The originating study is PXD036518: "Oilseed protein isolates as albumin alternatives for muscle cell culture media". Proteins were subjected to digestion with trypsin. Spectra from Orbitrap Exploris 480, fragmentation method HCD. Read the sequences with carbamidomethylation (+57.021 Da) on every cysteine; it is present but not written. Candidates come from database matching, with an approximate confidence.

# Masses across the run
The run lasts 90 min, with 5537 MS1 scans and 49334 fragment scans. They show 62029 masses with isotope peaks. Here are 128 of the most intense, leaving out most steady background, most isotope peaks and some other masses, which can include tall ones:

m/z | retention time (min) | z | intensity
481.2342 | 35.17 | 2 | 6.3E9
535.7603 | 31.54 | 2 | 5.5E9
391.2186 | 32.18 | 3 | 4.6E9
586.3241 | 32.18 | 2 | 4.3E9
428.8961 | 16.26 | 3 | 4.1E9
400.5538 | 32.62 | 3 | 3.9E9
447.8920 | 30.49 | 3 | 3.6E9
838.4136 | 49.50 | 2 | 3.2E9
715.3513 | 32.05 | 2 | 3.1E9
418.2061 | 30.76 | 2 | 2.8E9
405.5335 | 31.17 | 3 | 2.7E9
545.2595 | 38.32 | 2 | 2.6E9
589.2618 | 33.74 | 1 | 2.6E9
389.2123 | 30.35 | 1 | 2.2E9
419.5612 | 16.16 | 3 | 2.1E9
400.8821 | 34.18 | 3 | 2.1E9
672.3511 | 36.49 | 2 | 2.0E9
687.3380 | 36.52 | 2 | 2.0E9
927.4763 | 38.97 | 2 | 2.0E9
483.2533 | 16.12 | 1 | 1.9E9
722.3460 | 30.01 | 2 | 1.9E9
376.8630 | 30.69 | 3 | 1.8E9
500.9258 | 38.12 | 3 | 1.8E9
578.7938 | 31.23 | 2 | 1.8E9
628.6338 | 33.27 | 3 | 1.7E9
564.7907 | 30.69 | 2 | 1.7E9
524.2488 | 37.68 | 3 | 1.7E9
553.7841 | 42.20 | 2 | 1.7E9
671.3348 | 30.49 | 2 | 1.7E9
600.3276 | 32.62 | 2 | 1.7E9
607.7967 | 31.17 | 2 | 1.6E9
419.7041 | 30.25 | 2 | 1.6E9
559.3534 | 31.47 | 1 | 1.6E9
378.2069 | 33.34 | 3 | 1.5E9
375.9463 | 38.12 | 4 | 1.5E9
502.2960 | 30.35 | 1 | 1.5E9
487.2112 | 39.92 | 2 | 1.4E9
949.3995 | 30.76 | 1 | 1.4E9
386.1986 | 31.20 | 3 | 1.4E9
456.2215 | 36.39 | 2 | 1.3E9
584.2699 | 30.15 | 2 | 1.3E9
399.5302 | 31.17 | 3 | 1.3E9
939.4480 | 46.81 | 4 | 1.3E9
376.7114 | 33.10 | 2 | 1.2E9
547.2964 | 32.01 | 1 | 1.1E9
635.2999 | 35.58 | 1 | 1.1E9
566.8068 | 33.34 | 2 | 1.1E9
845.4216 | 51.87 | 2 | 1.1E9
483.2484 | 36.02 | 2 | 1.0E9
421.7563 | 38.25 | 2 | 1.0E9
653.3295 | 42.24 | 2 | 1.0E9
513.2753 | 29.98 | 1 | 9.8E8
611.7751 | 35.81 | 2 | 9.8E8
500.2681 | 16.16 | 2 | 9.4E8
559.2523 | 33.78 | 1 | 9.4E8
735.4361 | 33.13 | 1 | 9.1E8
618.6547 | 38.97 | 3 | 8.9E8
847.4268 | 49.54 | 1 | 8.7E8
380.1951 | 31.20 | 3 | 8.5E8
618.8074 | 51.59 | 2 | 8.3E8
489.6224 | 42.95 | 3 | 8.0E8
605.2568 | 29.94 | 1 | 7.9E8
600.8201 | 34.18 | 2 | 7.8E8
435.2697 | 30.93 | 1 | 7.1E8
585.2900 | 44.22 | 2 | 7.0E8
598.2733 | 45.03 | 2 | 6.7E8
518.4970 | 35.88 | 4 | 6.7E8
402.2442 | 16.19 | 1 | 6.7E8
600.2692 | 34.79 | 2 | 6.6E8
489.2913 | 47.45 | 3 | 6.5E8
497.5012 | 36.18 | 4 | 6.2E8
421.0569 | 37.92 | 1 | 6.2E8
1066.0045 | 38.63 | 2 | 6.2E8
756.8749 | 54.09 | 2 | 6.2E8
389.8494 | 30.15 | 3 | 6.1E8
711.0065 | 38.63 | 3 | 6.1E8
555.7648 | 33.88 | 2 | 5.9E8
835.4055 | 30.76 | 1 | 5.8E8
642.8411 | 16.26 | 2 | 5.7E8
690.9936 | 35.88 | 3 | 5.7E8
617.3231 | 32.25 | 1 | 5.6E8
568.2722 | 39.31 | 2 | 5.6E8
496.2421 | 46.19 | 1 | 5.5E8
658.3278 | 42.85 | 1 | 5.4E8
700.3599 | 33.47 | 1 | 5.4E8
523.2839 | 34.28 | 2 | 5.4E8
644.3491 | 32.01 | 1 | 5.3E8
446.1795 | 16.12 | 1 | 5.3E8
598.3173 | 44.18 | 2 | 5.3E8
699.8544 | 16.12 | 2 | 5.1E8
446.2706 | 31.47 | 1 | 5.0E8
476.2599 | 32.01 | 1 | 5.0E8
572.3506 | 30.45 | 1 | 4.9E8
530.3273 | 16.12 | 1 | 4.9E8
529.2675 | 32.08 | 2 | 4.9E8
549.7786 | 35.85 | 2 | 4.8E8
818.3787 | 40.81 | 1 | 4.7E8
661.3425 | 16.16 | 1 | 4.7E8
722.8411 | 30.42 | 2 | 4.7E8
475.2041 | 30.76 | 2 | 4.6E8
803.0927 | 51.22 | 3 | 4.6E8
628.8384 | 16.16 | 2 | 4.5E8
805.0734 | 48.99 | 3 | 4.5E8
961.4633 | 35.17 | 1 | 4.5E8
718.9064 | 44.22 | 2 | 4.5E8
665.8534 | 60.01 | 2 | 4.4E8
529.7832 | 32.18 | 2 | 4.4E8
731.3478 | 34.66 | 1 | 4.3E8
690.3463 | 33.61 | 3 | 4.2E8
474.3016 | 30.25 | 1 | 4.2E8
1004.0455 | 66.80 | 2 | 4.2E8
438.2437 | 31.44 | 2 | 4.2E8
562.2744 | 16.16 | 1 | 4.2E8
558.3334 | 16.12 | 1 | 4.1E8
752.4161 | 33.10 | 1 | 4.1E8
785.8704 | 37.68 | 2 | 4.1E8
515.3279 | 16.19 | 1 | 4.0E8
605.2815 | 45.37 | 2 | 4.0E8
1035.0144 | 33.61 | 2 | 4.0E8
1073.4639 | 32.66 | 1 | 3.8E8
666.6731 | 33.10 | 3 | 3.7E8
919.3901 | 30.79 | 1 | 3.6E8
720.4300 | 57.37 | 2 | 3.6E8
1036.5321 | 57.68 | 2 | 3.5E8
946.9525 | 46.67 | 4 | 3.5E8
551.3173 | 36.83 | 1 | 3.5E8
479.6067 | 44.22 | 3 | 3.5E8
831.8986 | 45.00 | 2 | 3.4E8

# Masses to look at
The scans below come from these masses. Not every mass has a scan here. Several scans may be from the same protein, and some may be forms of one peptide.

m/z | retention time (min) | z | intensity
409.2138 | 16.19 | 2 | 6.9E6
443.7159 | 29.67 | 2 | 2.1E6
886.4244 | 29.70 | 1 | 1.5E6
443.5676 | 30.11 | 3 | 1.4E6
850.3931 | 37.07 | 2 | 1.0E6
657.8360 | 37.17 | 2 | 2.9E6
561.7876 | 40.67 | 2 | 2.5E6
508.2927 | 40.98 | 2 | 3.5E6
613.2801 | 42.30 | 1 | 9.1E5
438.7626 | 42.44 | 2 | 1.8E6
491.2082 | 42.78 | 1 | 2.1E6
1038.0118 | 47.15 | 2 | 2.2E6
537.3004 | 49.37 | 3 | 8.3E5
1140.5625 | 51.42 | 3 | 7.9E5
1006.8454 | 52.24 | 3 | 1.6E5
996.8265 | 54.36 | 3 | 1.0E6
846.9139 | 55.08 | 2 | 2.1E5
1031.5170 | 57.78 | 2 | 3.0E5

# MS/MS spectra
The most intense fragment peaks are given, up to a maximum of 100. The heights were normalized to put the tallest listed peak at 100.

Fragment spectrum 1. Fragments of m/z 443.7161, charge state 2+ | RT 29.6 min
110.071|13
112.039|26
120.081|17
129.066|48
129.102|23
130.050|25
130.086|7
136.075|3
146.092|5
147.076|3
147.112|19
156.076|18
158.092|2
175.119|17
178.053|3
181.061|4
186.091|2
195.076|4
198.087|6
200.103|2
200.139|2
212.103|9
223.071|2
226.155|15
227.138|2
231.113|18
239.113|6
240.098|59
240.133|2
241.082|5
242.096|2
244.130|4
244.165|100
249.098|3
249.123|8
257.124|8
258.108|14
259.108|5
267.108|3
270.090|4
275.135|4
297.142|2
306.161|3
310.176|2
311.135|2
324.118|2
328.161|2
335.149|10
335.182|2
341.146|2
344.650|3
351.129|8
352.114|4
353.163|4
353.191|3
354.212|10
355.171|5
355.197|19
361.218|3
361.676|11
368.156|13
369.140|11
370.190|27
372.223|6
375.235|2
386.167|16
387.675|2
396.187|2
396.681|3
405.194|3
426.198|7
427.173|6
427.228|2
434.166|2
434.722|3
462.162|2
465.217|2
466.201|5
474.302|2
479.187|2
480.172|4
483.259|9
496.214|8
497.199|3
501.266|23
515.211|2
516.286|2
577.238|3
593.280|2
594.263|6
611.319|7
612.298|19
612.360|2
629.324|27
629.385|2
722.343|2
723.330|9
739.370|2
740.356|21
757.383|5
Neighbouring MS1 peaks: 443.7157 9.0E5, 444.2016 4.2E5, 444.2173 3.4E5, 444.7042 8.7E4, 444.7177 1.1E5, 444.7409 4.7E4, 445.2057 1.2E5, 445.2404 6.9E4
Suggested sequence: [+42.0106]-SQQEQPK (0.99)
From: SMP domain-containing protein (HID58_011651, A0ABQ8DYU9)
Fragment matches: 129.102 is y1-H2O, 130.050 is b1, 130.086 is y1-NH3, 147.112 is y1, 226.155 is y2-H2O, 227.138 is y2-NH3, 240.098 is b2-H2O, 241.082 is b2-NH3, 244.165 is y2, 257.124 is int(QQ), 258.108 is b2, 306.161 is y5-H2O++, 354.212 is y3-H2O, 355.197 is y3-NH3, 368.156 is b3-H2O, 369.140 is b3-NH3, 370.190 is y6-H2O++, 372.223 is y3, 386.167 is b3, 483.259 is y4-H2O, 497.199 is b4-H2O, 501.266 is y4, 515.211 is b4, 611.319 is y5-H2O, 612.298 is y5-NH3, 629.324 is y5, 739.370 is y6-H2O, 740.356 is y6-NH3, 757.383 is y6

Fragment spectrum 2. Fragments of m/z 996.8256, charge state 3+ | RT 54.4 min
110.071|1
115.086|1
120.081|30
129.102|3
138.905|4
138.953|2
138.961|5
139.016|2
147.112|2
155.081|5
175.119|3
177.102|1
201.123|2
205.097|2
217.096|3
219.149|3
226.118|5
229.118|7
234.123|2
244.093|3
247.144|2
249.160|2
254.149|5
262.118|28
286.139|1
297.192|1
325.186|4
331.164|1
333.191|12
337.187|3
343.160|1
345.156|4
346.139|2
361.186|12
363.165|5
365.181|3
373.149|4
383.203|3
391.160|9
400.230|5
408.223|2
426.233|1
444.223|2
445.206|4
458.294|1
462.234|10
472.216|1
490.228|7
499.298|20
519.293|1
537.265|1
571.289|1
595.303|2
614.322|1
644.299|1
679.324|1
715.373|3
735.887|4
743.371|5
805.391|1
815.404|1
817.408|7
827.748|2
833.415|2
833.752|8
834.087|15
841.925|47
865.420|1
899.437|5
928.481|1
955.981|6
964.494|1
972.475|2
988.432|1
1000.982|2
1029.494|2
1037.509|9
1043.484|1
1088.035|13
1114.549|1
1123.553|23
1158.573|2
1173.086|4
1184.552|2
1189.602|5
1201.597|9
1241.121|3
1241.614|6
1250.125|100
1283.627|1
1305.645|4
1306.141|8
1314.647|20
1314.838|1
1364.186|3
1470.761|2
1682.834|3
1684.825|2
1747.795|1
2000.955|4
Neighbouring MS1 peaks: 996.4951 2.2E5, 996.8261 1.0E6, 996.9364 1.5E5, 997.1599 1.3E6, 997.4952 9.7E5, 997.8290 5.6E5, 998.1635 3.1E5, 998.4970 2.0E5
Suggested sequence: GGFVEPGVATYLDPDRGVSVEQTDVPGAR (0.98)
From: SMP domain-containing protein (HID58_011651, A0ABQ8DYU9)
Fragment matches: 120.081 is imm. F, 155.081 is int(PG), 175.119 is y1, 177.102 is int(GF-CO), 201.123 is int(VE-CO), 205.097 is int(GF), 219.149 is int(FV-CO), 226.118 is int(PGA), 229.118 is int(VE), 234.123 is a3, 247.144 is int(FV), 254.149 is int(PGV), 262.118 is b3, 325.186 is int(PGVA), 333.191 is a4, 361.186 is b4, 383.203 is y4-NH3, 400.230 is y4, 426.233 is int(PGVAT), 462.234 is a5, 472.216 is b5-H2O, 490.228 is b5, 499.298 is y5, 614.322 is y6, 644.299 is b7, 715.373 is y7, 735.887 is y14++, 743.371 is b8, 833.415 is y16-NH3++, 841.925 is y16++, 899.437 is y17++, 955.981 is y18++, 972.475 is y9, 1037.509 is y19++, 1088.035 is y20++, 1114.549 is y21-H2O++, 1123.553 is y21++, 1158.573 is y11, 1173.086 is y22++, 1201.597 is y23++, 1241.121 is y24-H2O++, 1241.614 is y24-NH3++, 1250.125 is y24++, 1305.645 is y25-H2O++, 1306.141 is y25-NH3++, 1364.186 is y26++, 1470.761 is y14, 1682.834 is y16

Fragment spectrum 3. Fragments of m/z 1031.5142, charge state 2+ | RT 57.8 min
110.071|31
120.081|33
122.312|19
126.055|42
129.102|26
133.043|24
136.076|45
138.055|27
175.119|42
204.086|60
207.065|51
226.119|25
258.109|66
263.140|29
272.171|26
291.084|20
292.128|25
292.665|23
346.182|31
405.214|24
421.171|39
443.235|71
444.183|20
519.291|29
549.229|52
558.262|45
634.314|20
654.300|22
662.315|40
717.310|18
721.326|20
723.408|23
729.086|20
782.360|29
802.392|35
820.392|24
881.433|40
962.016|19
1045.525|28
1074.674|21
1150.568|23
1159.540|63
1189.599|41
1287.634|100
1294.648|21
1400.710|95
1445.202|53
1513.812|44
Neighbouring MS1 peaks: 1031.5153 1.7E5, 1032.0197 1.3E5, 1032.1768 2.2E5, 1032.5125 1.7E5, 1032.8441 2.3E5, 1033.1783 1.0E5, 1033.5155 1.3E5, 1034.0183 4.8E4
Suggested sequence: DAAYQIIKDELMLDGNPR (0.99)
From: Glutamate decarboxylase (DARMORV10_A06P23070.1, A0A816SPT0)
Fragment matches: 136.076 is imm. Y, 175.119 is y1, 258.109 is b3, 272.171 is y2, 292.128 is int(YQ), 405.214 is int(YQI), 421.171 is b4, 443.235 is y4, 549.229 is b5, 558.262 is y5, 634.314 is a6, 662.315 is b6, 802.392 is y7, 1159.540 is y10, 1287.634 is y11, 1400.710 is y12, 1513.812 is y13

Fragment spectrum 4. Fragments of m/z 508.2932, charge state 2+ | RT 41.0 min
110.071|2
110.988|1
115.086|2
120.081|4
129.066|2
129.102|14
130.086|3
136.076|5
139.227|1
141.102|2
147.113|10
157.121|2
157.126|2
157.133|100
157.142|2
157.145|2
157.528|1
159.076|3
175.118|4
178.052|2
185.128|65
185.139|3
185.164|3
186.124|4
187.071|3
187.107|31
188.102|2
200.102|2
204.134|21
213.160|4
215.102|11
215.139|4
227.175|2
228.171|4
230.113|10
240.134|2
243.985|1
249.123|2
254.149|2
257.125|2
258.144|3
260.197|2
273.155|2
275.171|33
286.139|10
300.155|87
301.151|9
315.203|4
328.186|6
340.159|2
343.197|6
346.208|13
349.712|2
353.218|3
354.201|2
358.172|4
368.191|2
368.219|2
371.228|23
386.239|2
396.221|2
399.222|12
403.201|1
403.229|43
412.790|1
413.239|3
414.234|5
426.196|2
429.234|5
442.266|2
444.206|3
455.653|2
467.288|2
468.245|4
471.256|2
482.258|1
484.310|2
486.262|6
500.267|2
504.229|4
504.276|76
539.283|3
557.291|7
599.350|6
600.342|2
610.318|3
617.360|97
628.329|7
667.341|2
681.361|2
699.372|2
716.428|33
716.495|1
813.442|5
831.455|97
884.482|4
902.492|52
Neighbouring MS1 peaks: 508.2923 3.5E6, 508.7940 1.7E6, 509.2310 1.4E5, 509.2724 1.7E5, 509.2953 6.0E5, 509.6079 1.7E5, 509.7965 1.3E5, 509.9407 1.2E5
Suggested sequence: LADVLTGAAGK (0.99)
From: SMP domain-containing protein (HID58_011651, A0ABQ8DYU9)
Fragment matches: 129.066 is int(GA), 129.102 is y1-H2O, 130.086 is y1-NH3, 147.113 is y1, 157.133 is a2, 159.076 is int(TG), 185.128 is b2, 185.164 is int(VL-CO), 186.124 is y2-H2O, 187.071 is int(AD), 187.107 is y2-NH3, 200.102 is int(GAA), 204.134 is y2, 213.160 is int(VL), 215.102 is int(DV), 215.139 is int(LT), 230.113 is int(TGA), 257.125 is int(GAAG), 258.144 is y3-NH3, 275.171 is y3, 286.139 is int(ADV), 300.155 is b3, 301.151 is int(TGAA), 328.186 is int(DVL), 343.197 is int(LTGA), 346.208 is y4, 349.712 is y8-H2O++, 371.228 is a4, 399.222 is b4, 403.229 is y5, 429.234 is int(DVLT), 486.262 is y6-H2O, 504.276 is y6, 599.350 is y7-H2O, 617.360 is y7, 716.428 is y8, 813.442 is y9-H2O, 831.455 is y9, 884.482 is y10-H2O, 902.492 is y10

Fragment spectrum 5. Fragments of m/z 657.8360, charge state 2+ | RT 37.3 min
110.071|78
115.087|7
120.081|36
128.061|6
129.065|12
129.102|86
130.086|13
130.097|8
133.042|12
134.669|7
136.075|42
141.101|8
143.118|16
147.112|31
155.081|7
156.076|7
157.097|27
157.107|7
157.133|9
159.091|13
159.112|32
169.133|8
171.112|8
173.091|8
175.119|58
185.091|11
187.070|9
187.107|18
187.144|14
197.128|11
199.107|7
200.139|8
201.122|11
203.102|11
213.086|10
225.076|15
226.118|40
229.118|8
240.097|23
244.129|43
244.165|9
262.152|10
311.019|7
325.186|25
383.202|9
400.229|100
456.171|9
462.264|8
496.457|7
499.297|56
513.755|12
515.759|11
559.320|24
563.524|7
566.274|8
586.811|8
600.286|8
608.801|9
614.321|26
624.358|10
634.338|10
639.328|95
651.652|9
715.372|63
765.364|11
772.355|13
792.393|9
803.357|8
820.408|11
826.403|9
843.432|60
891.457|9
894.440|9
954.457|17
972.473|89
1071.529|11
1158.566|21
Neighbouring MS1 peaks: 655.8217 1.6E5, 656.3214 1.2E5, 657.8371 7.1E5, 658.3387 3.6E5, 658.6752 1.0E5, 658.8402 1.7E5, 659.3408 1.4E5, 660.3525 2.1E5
Compared with scan 2, this peptide measures about 1673.80 Da lighter. Recurring here: that scan's y1, y4, y5, y6, y7, y9 and y11.
Suggested sequence: GVSVEQTDVPGAR (0.99)
From: SMP domain-containing protein (HID58_011651, A0ABQ8DYU9)
Fragment matches: 129.065 is int(GA), 129.102 is a2, 155.081 is int(PG), 157.097 is b2, 157.107 is y1-H2O, 159.112 is int(VS-CO), 169.133 is int(VP-CO), 175.119 is y1, 187.107 is int(VS), 197.128 is int(VP), 201.122 is int(VE-CO), 226.118 is b3-H2O, 229.118 is int(VE), 244.129 is b3, 325.186 is b4-H2O, 383.202 is y4-NH3, 400.229 is y4, 499.297 is y5, 614.321 is y6, 715.372 is y7, 826.403 is y8-NH3, 843.432 is y8, 954.457 is y9-H2O, 972.473 is y9, 1158.566 is y11

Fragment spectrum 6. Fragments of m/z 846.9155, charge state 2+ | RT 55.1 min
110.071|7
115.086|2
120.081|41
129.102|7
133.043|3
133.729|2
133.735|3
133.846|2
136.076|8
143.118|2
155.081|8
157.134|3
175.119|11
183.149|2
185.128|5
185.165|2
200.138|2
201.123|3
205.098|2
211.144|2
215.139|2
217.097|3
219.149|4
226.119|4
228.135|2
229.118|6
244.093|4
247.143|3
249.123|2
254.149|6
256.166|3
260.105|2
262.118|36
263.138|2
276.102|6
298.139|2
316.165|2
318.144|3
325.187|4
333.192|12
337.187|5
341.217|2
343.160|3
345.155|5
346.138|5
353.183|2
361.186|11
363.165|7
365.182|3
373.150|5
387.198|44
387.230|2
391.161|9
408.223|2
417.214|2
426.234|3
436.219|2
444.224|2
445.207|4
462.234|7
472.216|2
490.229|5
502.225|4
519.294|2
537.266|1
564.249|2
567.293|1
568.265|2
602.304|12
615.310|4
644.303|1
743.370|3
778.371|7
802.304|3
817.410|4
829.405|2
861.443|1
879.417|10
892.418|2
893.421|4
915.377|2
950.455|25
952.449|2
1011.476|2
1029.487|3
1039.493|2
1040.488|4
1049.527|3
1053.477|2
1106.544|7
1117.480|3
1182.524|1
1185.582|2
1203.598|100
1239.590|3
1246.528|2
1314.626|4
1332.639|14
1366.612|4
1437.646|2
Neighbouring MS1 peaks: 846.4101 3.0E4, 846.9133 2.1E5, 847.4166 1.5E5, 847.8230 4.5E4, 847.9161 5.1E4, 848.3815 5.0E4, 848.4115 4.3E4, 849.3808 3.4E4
Relative to scan 2, the neutral mass is about 1295.64 Da lighter. The peaks in common include that scan's b3, b4, b5, b7, b8 and y1. Moved by the same mass, divided by the ion's charge: that scan's y16 to 387.198 (y3 here), y24++ to 602.304 (y11++ here).
Suggested sequence: GGFVEPGVATYLDPDR (0.99)
From: SMP domain-containing protein (HID58_011651, A0ABQ8DYU9)
Fragment matches: 120.081 is imm. F, 136.076 is imm. Y, 155.081 is int(PG), 175.119 is y1, 201.123 is int(VE-CO), 205.098 is int(GF), 219.149 is int(FV-CO), 228.135 is int(GVA), 229.118 is int(VE), 247.143 is int(FV), 254.149 is int(PGV), 262.118 is b3, 325.187 is int(PGVA), 333.192 is a4, 361.186 is b4, 387.198 is y3, 426.234 is int(PGVAT), 462.234 is a5, 472.216 is b5-H2O, 490.229 is b5, 502.225 is y4, 602.304 is y11++, 615.310 is y5, 644.303 is b7, 743.370 is b8, 778.371 is y6, 879.417 is y7, 950.455 is y8, 1049.527 is y9, 1106.544 is y10, 1185.582 is y11-H2O, 1203.598 is y11, 1314.626 is y12-H2O, 1332.639 is y12

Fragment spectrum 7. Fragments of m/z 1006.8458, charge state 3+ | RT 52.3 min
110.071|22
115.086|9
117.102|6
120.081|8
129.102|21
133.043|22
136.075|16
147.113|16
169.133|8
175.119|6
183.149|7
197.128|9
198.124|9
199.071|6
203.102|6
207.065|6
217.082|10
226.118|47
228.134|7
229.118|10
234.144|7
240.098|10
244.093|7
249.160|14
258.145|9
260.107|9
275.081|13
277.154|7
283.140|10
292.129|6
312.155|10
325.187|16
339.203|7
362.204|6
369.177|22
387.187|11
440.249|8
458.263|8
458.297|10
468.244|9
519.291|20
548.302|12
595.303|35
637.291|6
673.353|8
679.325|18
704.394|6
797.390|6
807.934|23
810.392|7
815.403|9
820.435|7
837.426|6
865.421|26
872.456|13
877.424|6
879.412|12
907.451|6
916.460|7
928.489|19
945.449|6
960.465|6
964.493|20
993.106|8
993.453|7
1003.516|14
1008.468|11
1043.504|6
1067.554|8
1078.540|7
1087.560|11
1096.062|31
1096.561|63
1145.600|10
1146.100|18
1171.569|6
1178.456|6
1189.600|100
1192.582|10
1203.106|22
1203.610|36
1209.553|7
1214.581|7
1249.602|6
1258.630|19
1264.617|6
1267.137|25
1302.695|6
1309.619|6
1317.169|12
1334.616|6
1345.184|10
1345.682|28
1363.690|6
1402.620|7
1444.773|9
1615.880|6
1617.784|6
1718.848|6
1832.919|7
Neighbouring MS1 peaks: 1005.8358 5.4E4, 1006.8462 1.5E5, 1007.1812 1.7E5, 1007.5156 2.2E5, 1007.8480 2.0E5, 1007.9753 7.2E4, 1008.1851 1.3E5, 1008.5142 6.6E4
Suggested sequence: ESIGVQDVGQYVEPRPVSTAAMGVSVQSK (0.99)
From: SMP domain-containing protein (HID58_011651, A0ABQ8DYU9)
Fragment matches: 129.102 is y1-H2O, 136.075 is imm. Y, 147.113 is y1, 199.071 is b2-H2O, 217.082 is b2, 234.144 is y2, 258.145 is int(SIG), 260.107 is int(AMG), 312.155 is b3-H2O, 362.204 is y3, 369.177 is b4-H2O, 387.187 is b4, 468.244 is b5-H2O, 548.302 is y5, 704.394 is y7, 807.934 is y16++, 810.392 is b8-H2O, 872.456 is y17++, 1003.516 is y19++, 1067.554 is y20++, 1087.560 is y21-NH3++, 1096.062 is y21++, 1096.561 is y21++ M+1, 1145.600 is y22++, 1146.100 is y22++ M+1, 1203.106 is y23++, 1203.610 is y23++ M+1, 1258.630 is y24-NH3++, 1267.137 is y24++, 1345.184 is y26++, 1345.682 is y26++ M+1

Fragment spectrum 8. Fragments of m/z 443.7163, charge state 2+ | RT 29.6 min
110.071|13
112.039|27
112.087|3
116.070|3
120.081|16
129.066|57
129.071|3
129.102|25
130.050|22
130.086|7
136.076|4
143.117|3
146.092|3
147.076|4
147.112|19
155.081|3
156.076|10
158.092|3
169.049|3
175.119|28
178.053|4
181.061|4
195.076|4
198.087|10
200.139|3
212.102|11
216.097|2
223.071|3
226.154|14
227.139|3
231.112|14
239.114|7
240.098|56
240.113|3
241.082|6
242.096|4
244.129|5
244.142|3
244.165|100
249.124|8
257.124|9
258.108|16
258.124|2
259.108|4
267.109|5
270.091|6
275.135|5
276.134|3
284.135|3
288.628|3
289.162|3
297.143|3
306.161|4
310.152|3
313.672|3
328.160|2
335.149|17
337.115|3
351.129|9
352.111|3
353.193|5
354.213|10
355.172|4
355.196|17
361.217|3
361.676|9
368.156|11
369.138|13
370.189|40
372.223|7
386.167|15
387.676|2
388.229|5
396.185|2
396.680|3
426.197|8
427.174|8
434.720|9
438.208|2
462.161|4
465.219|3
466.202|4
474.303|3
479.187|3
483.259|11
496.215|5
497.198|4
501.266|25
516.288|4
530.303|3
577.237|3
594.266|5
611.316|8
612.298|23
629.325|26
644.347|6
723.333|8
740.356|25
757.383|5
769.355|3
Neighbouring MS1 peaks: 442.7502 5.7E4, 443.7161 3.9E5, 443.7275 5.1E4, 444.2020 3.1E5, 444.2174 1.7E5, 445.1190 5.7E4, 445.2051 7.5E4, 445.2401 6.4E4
Same precursor as scan 1 and at about the same time. The peaks in common include scan 1's b2, b3, y1, y2, y3, y4, y5 and y6.
Suggested sequence: [+42.0106]-SQQEQPK (0.99)
From: SMP domain-containing protein (HID58_011651, A0ABQ8DYU9)
Fragment matches: 129.102 is y1-H2O, 130.050 is b1, 130.086 is y1-NH3, 147.112 is y1, 226.154 is y2-H2O, 227.139 is y2-NH3, 240.098 is b2-H2O, 241.082 is b2-NH3, 244.165 is y2, 257.124 is int(QQ), 258.108 is b2, 306.161 is y5-H2O++, 354.213 is y3-H2O, 355.196 is y3-NH3, 368.156 is b3-H2O, 369.138 is b3-NH3, 370.189 is y6-H2O++, 372.223 is y3, 386.167 is b3, 483.259 is y4-H2O, 497.198 is b4-H2O, 501.266 is y4, 611.316 is y5-H2O, 612.298 is y5-NH3, 629.325 is y5, 740.356 is y6-NH3, 757.383 is y6

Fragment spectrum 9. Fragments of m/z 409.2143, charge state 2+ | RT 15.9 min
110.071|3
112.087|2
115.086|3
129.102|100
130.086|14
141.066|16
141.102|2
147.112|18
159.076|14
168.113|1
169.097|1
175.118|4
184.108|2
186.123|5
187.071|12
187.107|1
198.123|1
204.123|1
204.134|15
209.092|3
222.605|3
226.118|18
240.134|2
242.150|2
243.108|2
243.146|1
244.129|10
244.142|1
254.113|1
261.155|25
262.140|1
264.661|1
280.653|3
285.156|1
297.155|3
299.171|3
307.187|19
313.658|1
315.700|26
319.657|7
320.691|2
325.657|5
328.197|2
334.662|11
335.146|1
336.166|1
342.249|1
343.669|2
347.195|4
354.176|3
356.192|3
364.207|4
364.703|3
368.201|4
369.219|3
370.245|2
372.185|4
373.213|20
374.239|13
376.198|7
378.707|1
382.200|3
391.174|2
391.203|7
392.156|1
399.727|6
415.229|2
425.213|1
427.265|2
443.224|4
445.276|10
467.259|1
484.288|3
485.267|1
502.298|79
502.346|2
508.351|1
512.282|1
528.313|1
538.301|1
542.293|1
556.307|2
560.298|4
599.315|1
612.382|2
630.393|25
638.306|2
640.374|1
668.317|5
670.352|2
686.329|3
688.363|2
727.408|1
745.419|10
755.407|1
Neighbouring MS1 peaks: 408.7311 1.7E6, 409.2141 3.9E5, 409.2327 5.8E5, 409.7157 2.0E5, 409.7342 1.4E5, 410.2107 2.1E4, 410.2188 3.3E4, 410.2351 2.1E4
Suggested sequence: no peptide assigned

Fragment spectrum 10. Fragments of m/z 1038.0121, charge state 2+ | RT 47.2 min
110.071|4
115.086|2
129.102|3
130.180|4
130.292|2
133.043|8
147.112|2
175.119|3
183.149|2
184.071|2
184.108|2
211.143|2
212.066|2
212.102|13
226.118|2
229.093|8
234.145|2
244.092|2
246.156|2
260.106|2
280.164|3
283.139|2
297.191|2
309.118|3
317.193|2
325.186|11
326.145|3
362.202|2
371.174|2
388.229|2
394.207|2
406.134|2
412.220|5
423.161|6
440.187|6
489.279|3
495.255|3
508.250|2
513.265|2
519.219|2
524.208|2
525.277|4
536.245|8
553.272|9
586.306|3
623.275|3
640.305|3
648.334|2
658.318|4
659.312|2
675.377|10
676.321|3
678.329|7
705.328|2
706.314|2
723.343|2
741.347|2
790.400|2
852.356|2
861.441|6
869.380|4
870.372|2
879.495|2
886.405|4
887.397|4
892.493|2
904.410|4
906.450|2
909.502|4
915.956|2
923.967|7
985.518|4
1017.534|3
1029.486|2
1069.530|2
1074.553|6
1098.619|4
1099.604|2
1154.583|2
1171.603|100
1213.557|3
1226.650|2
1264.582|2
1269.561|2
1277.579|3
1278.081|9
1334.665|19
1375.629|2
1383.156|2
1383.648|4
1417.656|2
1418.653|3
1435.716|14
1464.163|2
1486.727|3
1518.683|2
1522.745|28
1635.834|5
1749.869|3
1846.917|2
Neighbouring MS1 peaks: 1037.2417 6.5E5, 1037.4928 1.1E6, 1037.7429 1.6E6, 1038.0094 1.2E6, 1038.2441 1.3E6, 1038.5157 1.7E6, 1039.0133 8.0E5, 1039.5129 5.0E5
Suggested sequence: NNPNLSTYPGGVADSVTAAAR (0.99)
From: SMP domain-containing protein (HID58_011651, A0ABQ8DYU9)
Fragment matches: 175.119 is y1, 184.108 is int(NP-CO), 212.066 is b2-NH3, 212.102 is int(NP), 229.093 is b2, 246.156 is y2, 309.118 is b3-NH3, 317.193 is y3, 325.186 is int(PNL), 326.145 is b3, 388.229 is y4, 412.220 is int(PNLS), 423.161 is b4-NH3, 440.187 is b4, 489.279 is y5, 513.265 is int(PNLST), 525.277 is a5, 536.245 is b5-NH3, 553.272 is b5, 586.306 is y13++, 623.275 is b6-NH3, 640.305 is b6, 675.377 is y7, 723.343 is b7-H2O, 741.347 is b7, 790.400 is y8, 861.441 is y9, 886.405 is b8-H2O, 904.410 is b8, 923.967 is y19++, 1017.534 is y11, 1074.553 is y12, 1154.583 is y13-NH3, 1171.603 is y13, 1334.665 is y14, 1435.716 is y15, 1522.745 is y16, 1635.834 is y17, 1749.869 is y18, 1846.917 is y19

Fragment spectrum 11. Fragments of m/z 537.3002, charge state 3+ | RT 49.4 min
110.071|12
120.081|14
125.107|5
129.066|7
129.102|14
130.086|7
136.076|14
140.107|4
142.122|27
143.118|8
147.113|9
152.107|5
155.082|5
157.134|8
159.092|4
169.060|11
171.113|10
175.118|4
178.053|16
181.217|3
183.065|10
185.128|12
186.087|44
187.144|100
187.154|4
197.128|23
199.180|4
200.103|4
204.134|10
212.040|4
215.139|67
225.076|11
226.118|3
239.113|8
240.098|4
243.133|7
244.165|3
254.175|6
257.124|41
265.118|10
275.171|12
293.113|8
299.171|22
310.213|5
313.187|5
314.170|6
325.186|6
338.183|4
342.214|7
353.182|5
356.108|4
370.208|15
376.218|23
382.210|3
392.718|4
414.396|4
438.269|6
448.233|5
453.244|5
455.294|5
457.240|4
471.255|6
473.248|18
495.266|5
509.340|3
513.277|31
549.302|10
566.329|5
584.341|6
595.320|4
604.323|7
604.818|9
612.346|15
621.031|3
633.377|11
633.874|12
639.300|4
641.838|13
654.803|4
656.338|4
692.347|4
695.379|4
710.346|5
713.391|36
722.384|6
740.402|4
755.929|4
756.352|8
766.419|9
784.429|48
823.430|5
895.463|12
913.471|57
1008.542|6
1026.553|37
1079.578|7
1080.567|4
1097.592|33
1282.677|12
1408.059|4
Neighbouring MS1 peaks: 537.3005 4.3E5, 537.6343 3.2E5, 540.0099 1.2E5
Suggested sequence: ITIGQALEATVHTAGK (0.99)
From: SMP domain-containing protein (HID58_011651, A0ABQ8DYU9)
Fragment matches: 110.071 is imm. H, 129.066 is int(AG), 129.102 is y1-H2O, 130.086 is y1-NH3, 143.118 is int(IG-CO), 147.113 is y1, 157.134 is int(AL-CO), 171.113 is int(IG), 185.128 is int(AL), 186.087 is int(GQ), 187.144 is a2, 197.128 is b2-H2O, 200.103 is int(QA), 204.134 is y2, 215.139 is b2, 239.113 is int(HT), 243.133 is int(LE), 257.124 is int(GQA), 275.171 is y3, 299.171 is int(IGQ), 310.213 is b3-H2O, 313.187 is int(QAL), 314.170 is int(ALE), 338.183 is int(TVH), 370.208 is int(IGQA), 376.218 is y4, 392.718 is y8++, 448.233 is y9-H2O++, 457.240 is y9++, 495.266 is y5-H2O, 513.277 is y5, 549.302 is y11++, 566.329 is b6-H2O, 584.341 is b6, 595.320 is y6-NH3, 604.323 is y12-H2O++, 604.818 is y12-NH3++, 612.346 is y6, 641.838 is y13++, 695.379 is y7-H2O, 713.391 is y7, 766.419 is y8-H2O, 784.429 is y8, 895.463 is y9-H2O, 913.471 is y9, 1008.542 is y10-H2O, 1026.553 is y10, 1079.578 is y11-H2O, 1080.567 is y11-NH3, 1097.592 is y11, 1282.677 is y13

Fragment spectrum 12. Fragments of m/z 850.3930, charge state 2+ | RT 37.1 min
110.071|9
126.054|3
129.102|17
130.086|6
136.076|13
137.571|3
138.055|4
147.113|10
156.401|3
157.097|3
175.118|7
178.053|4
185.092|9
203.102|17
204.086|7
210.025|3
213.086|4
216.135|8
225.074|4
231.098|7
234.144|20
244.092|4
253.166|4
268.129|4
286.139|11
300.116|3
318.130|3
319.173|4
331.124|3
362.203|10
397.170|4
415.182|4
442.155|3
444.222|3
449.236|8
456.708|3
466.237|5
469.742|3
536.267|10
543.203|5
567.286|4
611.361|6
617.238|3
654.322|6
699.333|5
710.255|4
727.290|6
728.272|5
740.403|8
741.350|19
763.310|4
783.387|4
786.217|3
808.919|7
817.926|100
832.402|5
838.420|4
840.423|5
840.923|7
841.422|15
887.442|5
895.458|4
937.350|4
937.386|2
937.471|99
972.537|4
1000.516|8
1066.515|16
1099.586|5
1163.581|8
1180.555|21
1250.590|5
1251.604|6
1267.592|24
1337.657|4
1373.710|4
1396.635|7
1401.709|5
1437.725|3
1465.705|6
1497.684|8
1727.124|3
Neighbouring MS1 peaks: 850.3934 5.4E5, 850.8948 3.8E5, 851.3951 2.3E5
Suggested sequence: TTTESNEPVSSTFGSR (0.99)
From: Glutamate decarboxylase (DARMORV10_A06P23070.1, A0A816SPT0)
Fragment matches: 175.118 is y1, 185.092 is b2-H2O, 203.102 is b2, 286.139 is b3-H2O, 300.116 is int(TES-H2O), 318.130 is int(TES), 319.173 is y3, 331.124 is int(ESN), 415.182 is b4-H2O, 466.237 is y4, 567.286 is y5, 617.238 is b6-NH3, 654.322 is y6, 741.350 is y7, 763.310 is b7, 840.423 is y8, 937.471 is y9, 1066.515 is y10, 1180.555 is y11, 1267.592 is y12, 1396.635 is y13, 1497.684 is y14

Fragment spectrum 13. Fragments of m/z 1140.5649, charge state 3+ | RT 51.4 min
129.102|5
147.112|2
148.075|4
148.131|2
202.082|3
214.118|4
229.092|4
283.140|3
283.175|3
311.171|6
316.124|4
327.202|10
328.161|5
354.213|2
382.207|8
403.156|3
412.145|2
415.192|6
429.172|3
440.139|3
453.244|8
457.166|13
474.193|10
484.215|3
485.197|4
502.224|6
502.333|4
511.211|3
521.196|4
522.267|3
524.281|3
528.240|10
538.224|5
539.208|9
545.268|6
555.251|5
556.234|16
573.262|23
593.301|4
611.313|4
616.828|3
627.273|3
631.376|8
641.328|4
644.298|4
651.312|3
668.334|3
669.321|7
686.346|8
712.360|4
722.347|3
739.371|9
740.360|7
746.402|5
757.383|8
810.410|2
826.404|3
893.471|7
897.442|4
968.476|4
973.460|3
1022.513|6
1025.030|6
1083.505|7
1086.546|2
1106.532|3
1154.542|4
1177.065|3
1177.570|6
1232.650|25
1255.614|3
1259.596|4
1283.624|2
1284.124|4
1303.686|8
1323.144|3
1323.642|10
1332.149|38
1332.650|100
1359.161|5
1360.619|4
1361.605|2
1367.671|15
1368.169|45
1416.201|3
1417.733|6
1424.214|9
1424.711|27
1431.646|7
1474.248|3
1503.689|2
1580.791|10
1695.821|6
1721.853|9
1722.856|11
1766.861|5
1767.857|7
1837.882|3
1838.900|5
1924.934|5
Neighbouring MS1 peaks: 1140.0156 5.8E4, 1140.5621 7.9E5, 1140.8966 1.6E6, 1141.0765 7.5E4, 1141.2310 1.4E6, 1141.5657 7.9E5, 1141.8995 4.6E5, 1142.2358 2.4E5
Suggested sequence: ASSNNVIAPGGVAASAQSAADYNAPIEFDENKIK (0.98)
From: SMP domain-containing protein (HID58_011651, A0ABQ8DYU9)
Fragment matches: 129.102 is y1-H2O, 147.112 is y1, 202.082 is int(SN), 214.118 is int(NV), 229.092 is int(NN), 283.140 is int(NAP), 311.171 is int(PGGV), 316.124 is int(SNN), 327.202 is int(NVI), 328.161 is int(NNV), 382.207 is int(PGGVA), 403.156 is int(SSNN), 415.192 is int(SNNV), 453.244 is int(PGGVAA), 457.166 is b5-NH3, 474.193 is b5, 502.333 is y4, 545.268 is a6, 555.251 is b6-H2O, 556.234 is b6-NH3, 573.262 is b6, 616.828 is y10++, 631.376 is y5, 668.334 is b7-H2O, 669.321 is b7-NH3, 686.346 is b7, 739.371 is b8-H2O, 740.360 is b8-NH3, 746.402 is y6, 757.383 is b8, 893.471 is y7, 968.476 is b11, 1022.513 is y8, 1177.065 is y22++, 1177.570 is y22++ M+1, 1232.650 is y10, 1283.624 is y25++, 1284.124 is y25++ M+1, 1303.686 is y11, 1323.144 is y26-H2O++, 1323.642 is y26-NH3++, 1332.149 is y26++, 1332.650 is y26++ M+1, 1359.161 is y27-NH3++, 1417.733 is y12, 1424.214 is y28++, 1424.711 is y28++ M+1, 1580.791 is y13, 1695.821 is y14, 1766.861 is y15, 1767.857 is y15 M+1, 1837.882 is y16, 1838.900 is y16 M+1, 1924.934 is y17

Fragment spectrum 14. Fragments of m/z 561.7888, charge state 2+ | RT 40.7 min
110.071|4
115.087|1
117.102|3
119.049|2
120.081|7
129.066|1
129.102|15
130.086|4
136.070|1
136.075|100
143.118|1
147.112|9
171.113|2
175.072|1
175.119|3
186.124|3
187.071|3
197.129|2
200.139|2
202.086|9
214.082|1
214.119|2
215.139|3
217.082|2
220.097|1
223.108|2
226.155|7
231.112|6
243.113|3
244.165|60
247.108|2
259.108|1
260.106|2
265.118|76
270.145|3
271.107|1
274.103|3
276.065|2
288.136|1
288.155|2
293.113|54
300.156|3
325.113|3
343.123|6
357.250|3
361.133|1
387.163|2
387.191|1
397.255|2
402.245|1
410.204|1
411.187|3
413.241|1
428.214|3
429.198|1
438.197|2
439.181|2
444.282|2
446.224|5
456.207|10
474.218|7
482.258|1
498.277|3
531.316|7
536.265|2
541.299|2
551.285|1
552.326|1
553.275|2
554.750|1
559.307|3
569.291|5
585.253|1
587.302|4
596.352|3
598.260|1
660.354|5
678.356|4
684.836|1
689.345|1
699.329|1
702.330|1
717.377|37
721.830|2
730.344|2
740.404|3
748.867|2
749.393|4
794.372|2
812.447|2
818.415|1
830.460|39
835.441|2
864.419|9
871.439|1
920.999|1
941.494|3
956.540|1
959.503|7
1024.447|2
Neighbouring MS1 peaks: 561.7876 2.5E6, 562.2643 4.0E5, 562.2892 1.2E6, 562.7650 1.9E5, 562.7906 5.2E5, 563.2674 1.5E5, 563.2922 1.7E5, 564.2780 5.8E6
Suggested sequence: YEIGESSIPK (0.99)
From: Glutamate decarboxylase (DARMORV10_A06P23070.1, A0A816SPT0)
Fragment matches: 129.102 is y1-H2O, 130.086 is y1-NH3, 136.075 is imm. Y, 143.118 is int(IG-CO), 147.112 is y1, 171.113 is int(IG), 175.072 is int(SS), 187.071 is int(GE), 217.082 is int(ES), 226.155 is y2-H2O, 244.165 is y2, 265.118 is a2, 270.145 is int(SSI-H2O), 274.103 is int(GES), 288.155 is int(SSI), 293.113 is b2, 300.156 is int(EIG), 357.250 is y3, 361.133 is int(GESS), 429.198 is int(EIGE), 444.282 is y4, 531.316 is y5, 553.275 is parent-NH3++, 660.354 is y6, 717.377 is y7, 812.447 is y8-H2O, 830.460 is y8, 941.494 is y9-H2O, 959.503 is y9

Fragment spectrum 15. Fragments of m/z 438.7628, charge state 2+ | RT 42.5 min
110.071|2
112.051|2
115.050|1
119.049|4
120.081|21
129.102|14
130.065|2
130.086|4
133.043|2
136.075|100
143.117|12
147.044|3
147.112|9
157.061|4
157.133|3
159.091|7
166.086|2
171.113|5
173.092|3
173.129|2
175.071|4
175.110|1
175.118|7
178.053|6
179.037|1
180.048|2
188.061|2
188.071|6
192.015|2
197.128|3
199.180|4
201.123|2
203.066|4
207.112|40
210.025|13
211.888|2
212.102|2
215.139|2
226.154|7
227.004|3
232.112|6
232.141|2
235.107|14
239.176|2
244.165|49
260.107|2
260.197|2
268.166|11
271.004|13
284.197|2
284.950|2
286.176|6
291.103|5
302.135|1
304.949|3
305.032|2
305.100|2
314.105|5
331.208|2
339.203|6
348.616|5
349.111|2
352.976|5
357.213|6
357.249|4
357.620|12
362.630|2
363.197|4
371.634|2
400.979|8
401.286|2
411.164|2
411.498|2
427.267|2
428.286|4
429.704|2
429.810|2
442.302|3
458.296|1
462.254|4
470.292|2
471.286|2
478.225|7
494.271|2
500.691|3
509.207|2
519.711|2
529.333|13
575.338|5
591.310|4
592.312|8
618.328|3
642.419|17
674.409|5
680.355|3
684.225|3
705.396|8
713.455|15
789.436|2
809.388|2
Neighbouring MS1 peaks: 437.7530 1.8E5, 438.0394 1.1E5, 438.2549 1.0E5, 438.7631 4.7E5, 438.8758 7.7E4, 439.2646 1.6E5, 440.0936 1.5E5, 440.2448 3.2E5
Suggested sequence: YALTALPK (0.99)
From: Glutamate decarboxylase (DARMORV10_A06P23070.1, A0A816SPT0)
Fragment matches: 129.102 is y1-H2O, 130.086 is y1-NH3, 136.075 is imm. Y, 147.112 is y1, 173.092 is int(TA), 197.128 is int(LT-H2O), 207.112 is a2, 215.139 is int(LT), 226.154 is y2-H2O, 235.107 is b2, 244.165 is y2, 268.166 is int(ALT-H2O), 286.176 is int(ALT), 357.213 is int(ALTA), 357.249 is y3, 428.286 is y4, 529.333 is y5, 642.419 is y6, 713.455 is y7

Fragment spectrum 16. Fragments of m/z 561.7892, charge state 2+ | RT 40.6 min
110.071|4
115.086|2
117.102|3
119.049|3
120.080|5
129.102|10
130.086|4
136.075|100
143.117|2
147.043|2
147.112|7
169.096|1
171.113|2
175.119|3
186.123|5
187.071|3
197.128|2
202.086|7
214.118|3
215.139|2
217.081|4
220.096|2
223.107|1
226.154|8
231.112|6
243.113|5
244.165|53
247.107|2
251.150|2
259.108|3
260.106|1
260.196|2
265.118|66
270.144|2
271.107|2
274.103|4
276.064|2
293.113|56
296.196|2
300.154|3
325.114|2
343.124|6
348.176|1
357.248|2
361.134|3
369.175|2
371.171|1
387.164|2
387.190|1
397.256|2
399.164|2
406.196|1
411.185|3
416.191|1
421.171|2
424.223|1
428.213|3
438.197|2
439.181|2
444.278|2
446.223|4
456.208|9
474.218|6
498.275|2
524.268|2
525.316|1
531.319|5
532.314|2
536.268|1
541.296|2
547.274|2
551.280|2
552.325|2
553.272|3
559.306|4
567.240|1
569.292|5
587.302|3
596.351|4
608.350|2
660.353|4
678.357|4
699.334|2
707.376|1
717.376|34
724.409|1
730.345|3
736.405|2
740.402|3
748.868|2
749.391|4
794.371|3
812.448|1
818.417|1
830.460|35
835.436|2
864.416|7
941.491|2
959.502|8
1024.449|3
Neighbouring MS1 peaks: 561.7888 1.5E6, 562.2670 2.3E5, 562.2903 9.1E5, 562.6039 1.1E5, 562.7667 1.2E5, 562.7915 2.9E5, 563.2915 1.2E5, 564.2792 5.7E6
Same precursor as scan 14 and at about the same time. The peaks in common include scan 14's y1, y2, y3, y4, y6, y7, y8 and y9.
Suggested sequence: YEIGESSIPK (0.99)
From: Glutamate decarboxylase (DARMORV10_A06P23070.1, A0A816SPT0)
Fragment matches: 129.102 is y1-H2O, 130.086 is y1-NH3, 136.075 is imm. Y, 143.117 is int(IG-CO), 147.112 is y1, 171.113 is int(IG), 187.071 is int(GE), 217.081 is int(ES), 226.154 is y2-H2O, 244.165 is y2, 265.118 is a2, 274.103 is int(GES), 293.113 is b2, 300.154 is int(EIG), 357.248 is y3, 361.134 is int(GESS), 406.196 is b3, 444.278 is y4, 553.272 is parent-NH3++, 660.353 is y6, 717.376 is y7, 812.448 is y8-H2O, 830.460 is y8, 941.491 is y9-H2O, 959.502 is y9
Probably co-isolated: LRNNIEMLYSSGASK, 3+, precursor 561.62. Ions: 498.275 is b4, 536.268 is y6, 699.334 is y7, 740.402 is b6

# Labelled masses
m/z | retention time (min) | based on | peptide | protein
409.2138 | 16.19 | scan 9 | not assigned | -
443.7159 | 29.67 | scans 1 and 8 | [+42.0106]-SQQEQPK | SMP domain-containing protein (A0ABQ8DYU9)
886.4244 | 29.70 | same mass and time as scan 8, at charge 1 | [+42.0106]-SQQEQPK | SMP domain-containing protein (A0ABQ8DYU9)
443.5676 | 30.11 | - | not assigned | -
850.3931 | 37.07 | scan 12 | TTTESNEPVSSTFGSR | Glutamate decarboxylase (A0A816SPT0)
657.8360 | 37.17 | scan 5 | GVSVEQTDVPGAR | SMP domain-containing protein (A0ABQ8DYU9)
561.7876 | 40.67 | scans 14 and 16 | YEIGESSIPK | Glutamate decarboxylase (A0A816SPT0)
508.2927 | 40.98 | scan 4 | LADVLTGAAGK | SMP domain-containing protein (A0ABQ8DYU9)
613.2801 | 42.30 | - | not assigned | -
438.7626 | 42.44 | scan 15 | YALTALPK | Glutamate decarboxylase (A0A816SPT0)
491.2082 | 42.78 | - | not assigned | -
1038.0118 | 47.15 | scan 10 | NNPNLSTYPGGVADSVTAAAR | SMP domain-containing protein (A0ABQ8DYU9)
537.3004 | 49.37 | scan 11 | ITIGQALEATVHTAGK | SMP domain-containing protein (A0ABQ8DYU9)
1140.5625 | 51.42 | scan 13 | ASSNNVIAPGGVAASAQSAADYNAPIEFDENKIK | SMP domain-containing protein (A0ABQ8DYU9)
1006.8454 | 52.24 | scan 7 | ESIGVQDVGQYVEPRPVSTAAMGVSVQSK | SMP domain-containing protein (A0ABQ8DYU9)
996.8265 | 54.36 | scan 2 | GGFVEPGVATYLDPDRGVSVEQTDVPGAR | SMP domain-containing protein (A0ABQ8DYU9)
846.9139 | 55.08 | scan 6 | GGFVEPGVATYLDPDR | SMP domain-containing protein (A0ABQ8DYU9)
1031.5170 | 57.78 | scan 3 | DAAYQIIKDELMLDGNPR | Glutamate decarboxylase (A0A816SPT0)

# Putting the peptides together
- Scans 1, 2, 4, 5, 6, 7, 8, 10, 11 and 13: 9 peptides of SMP domain-containing protein (HID58_011651, A0ABQ8DYU9). These scans cover residues 2-8, 69-97, 101-145, 163-207 and 229-249 of its 256 residues.
- Scans 3, 12, 14, 15 and 16: 4 peptides of Glutamate decarboxylase (DARMORV10_A06P23070.1, A0A816SPT0). These scans cover residues 6-57 of its 494 residues.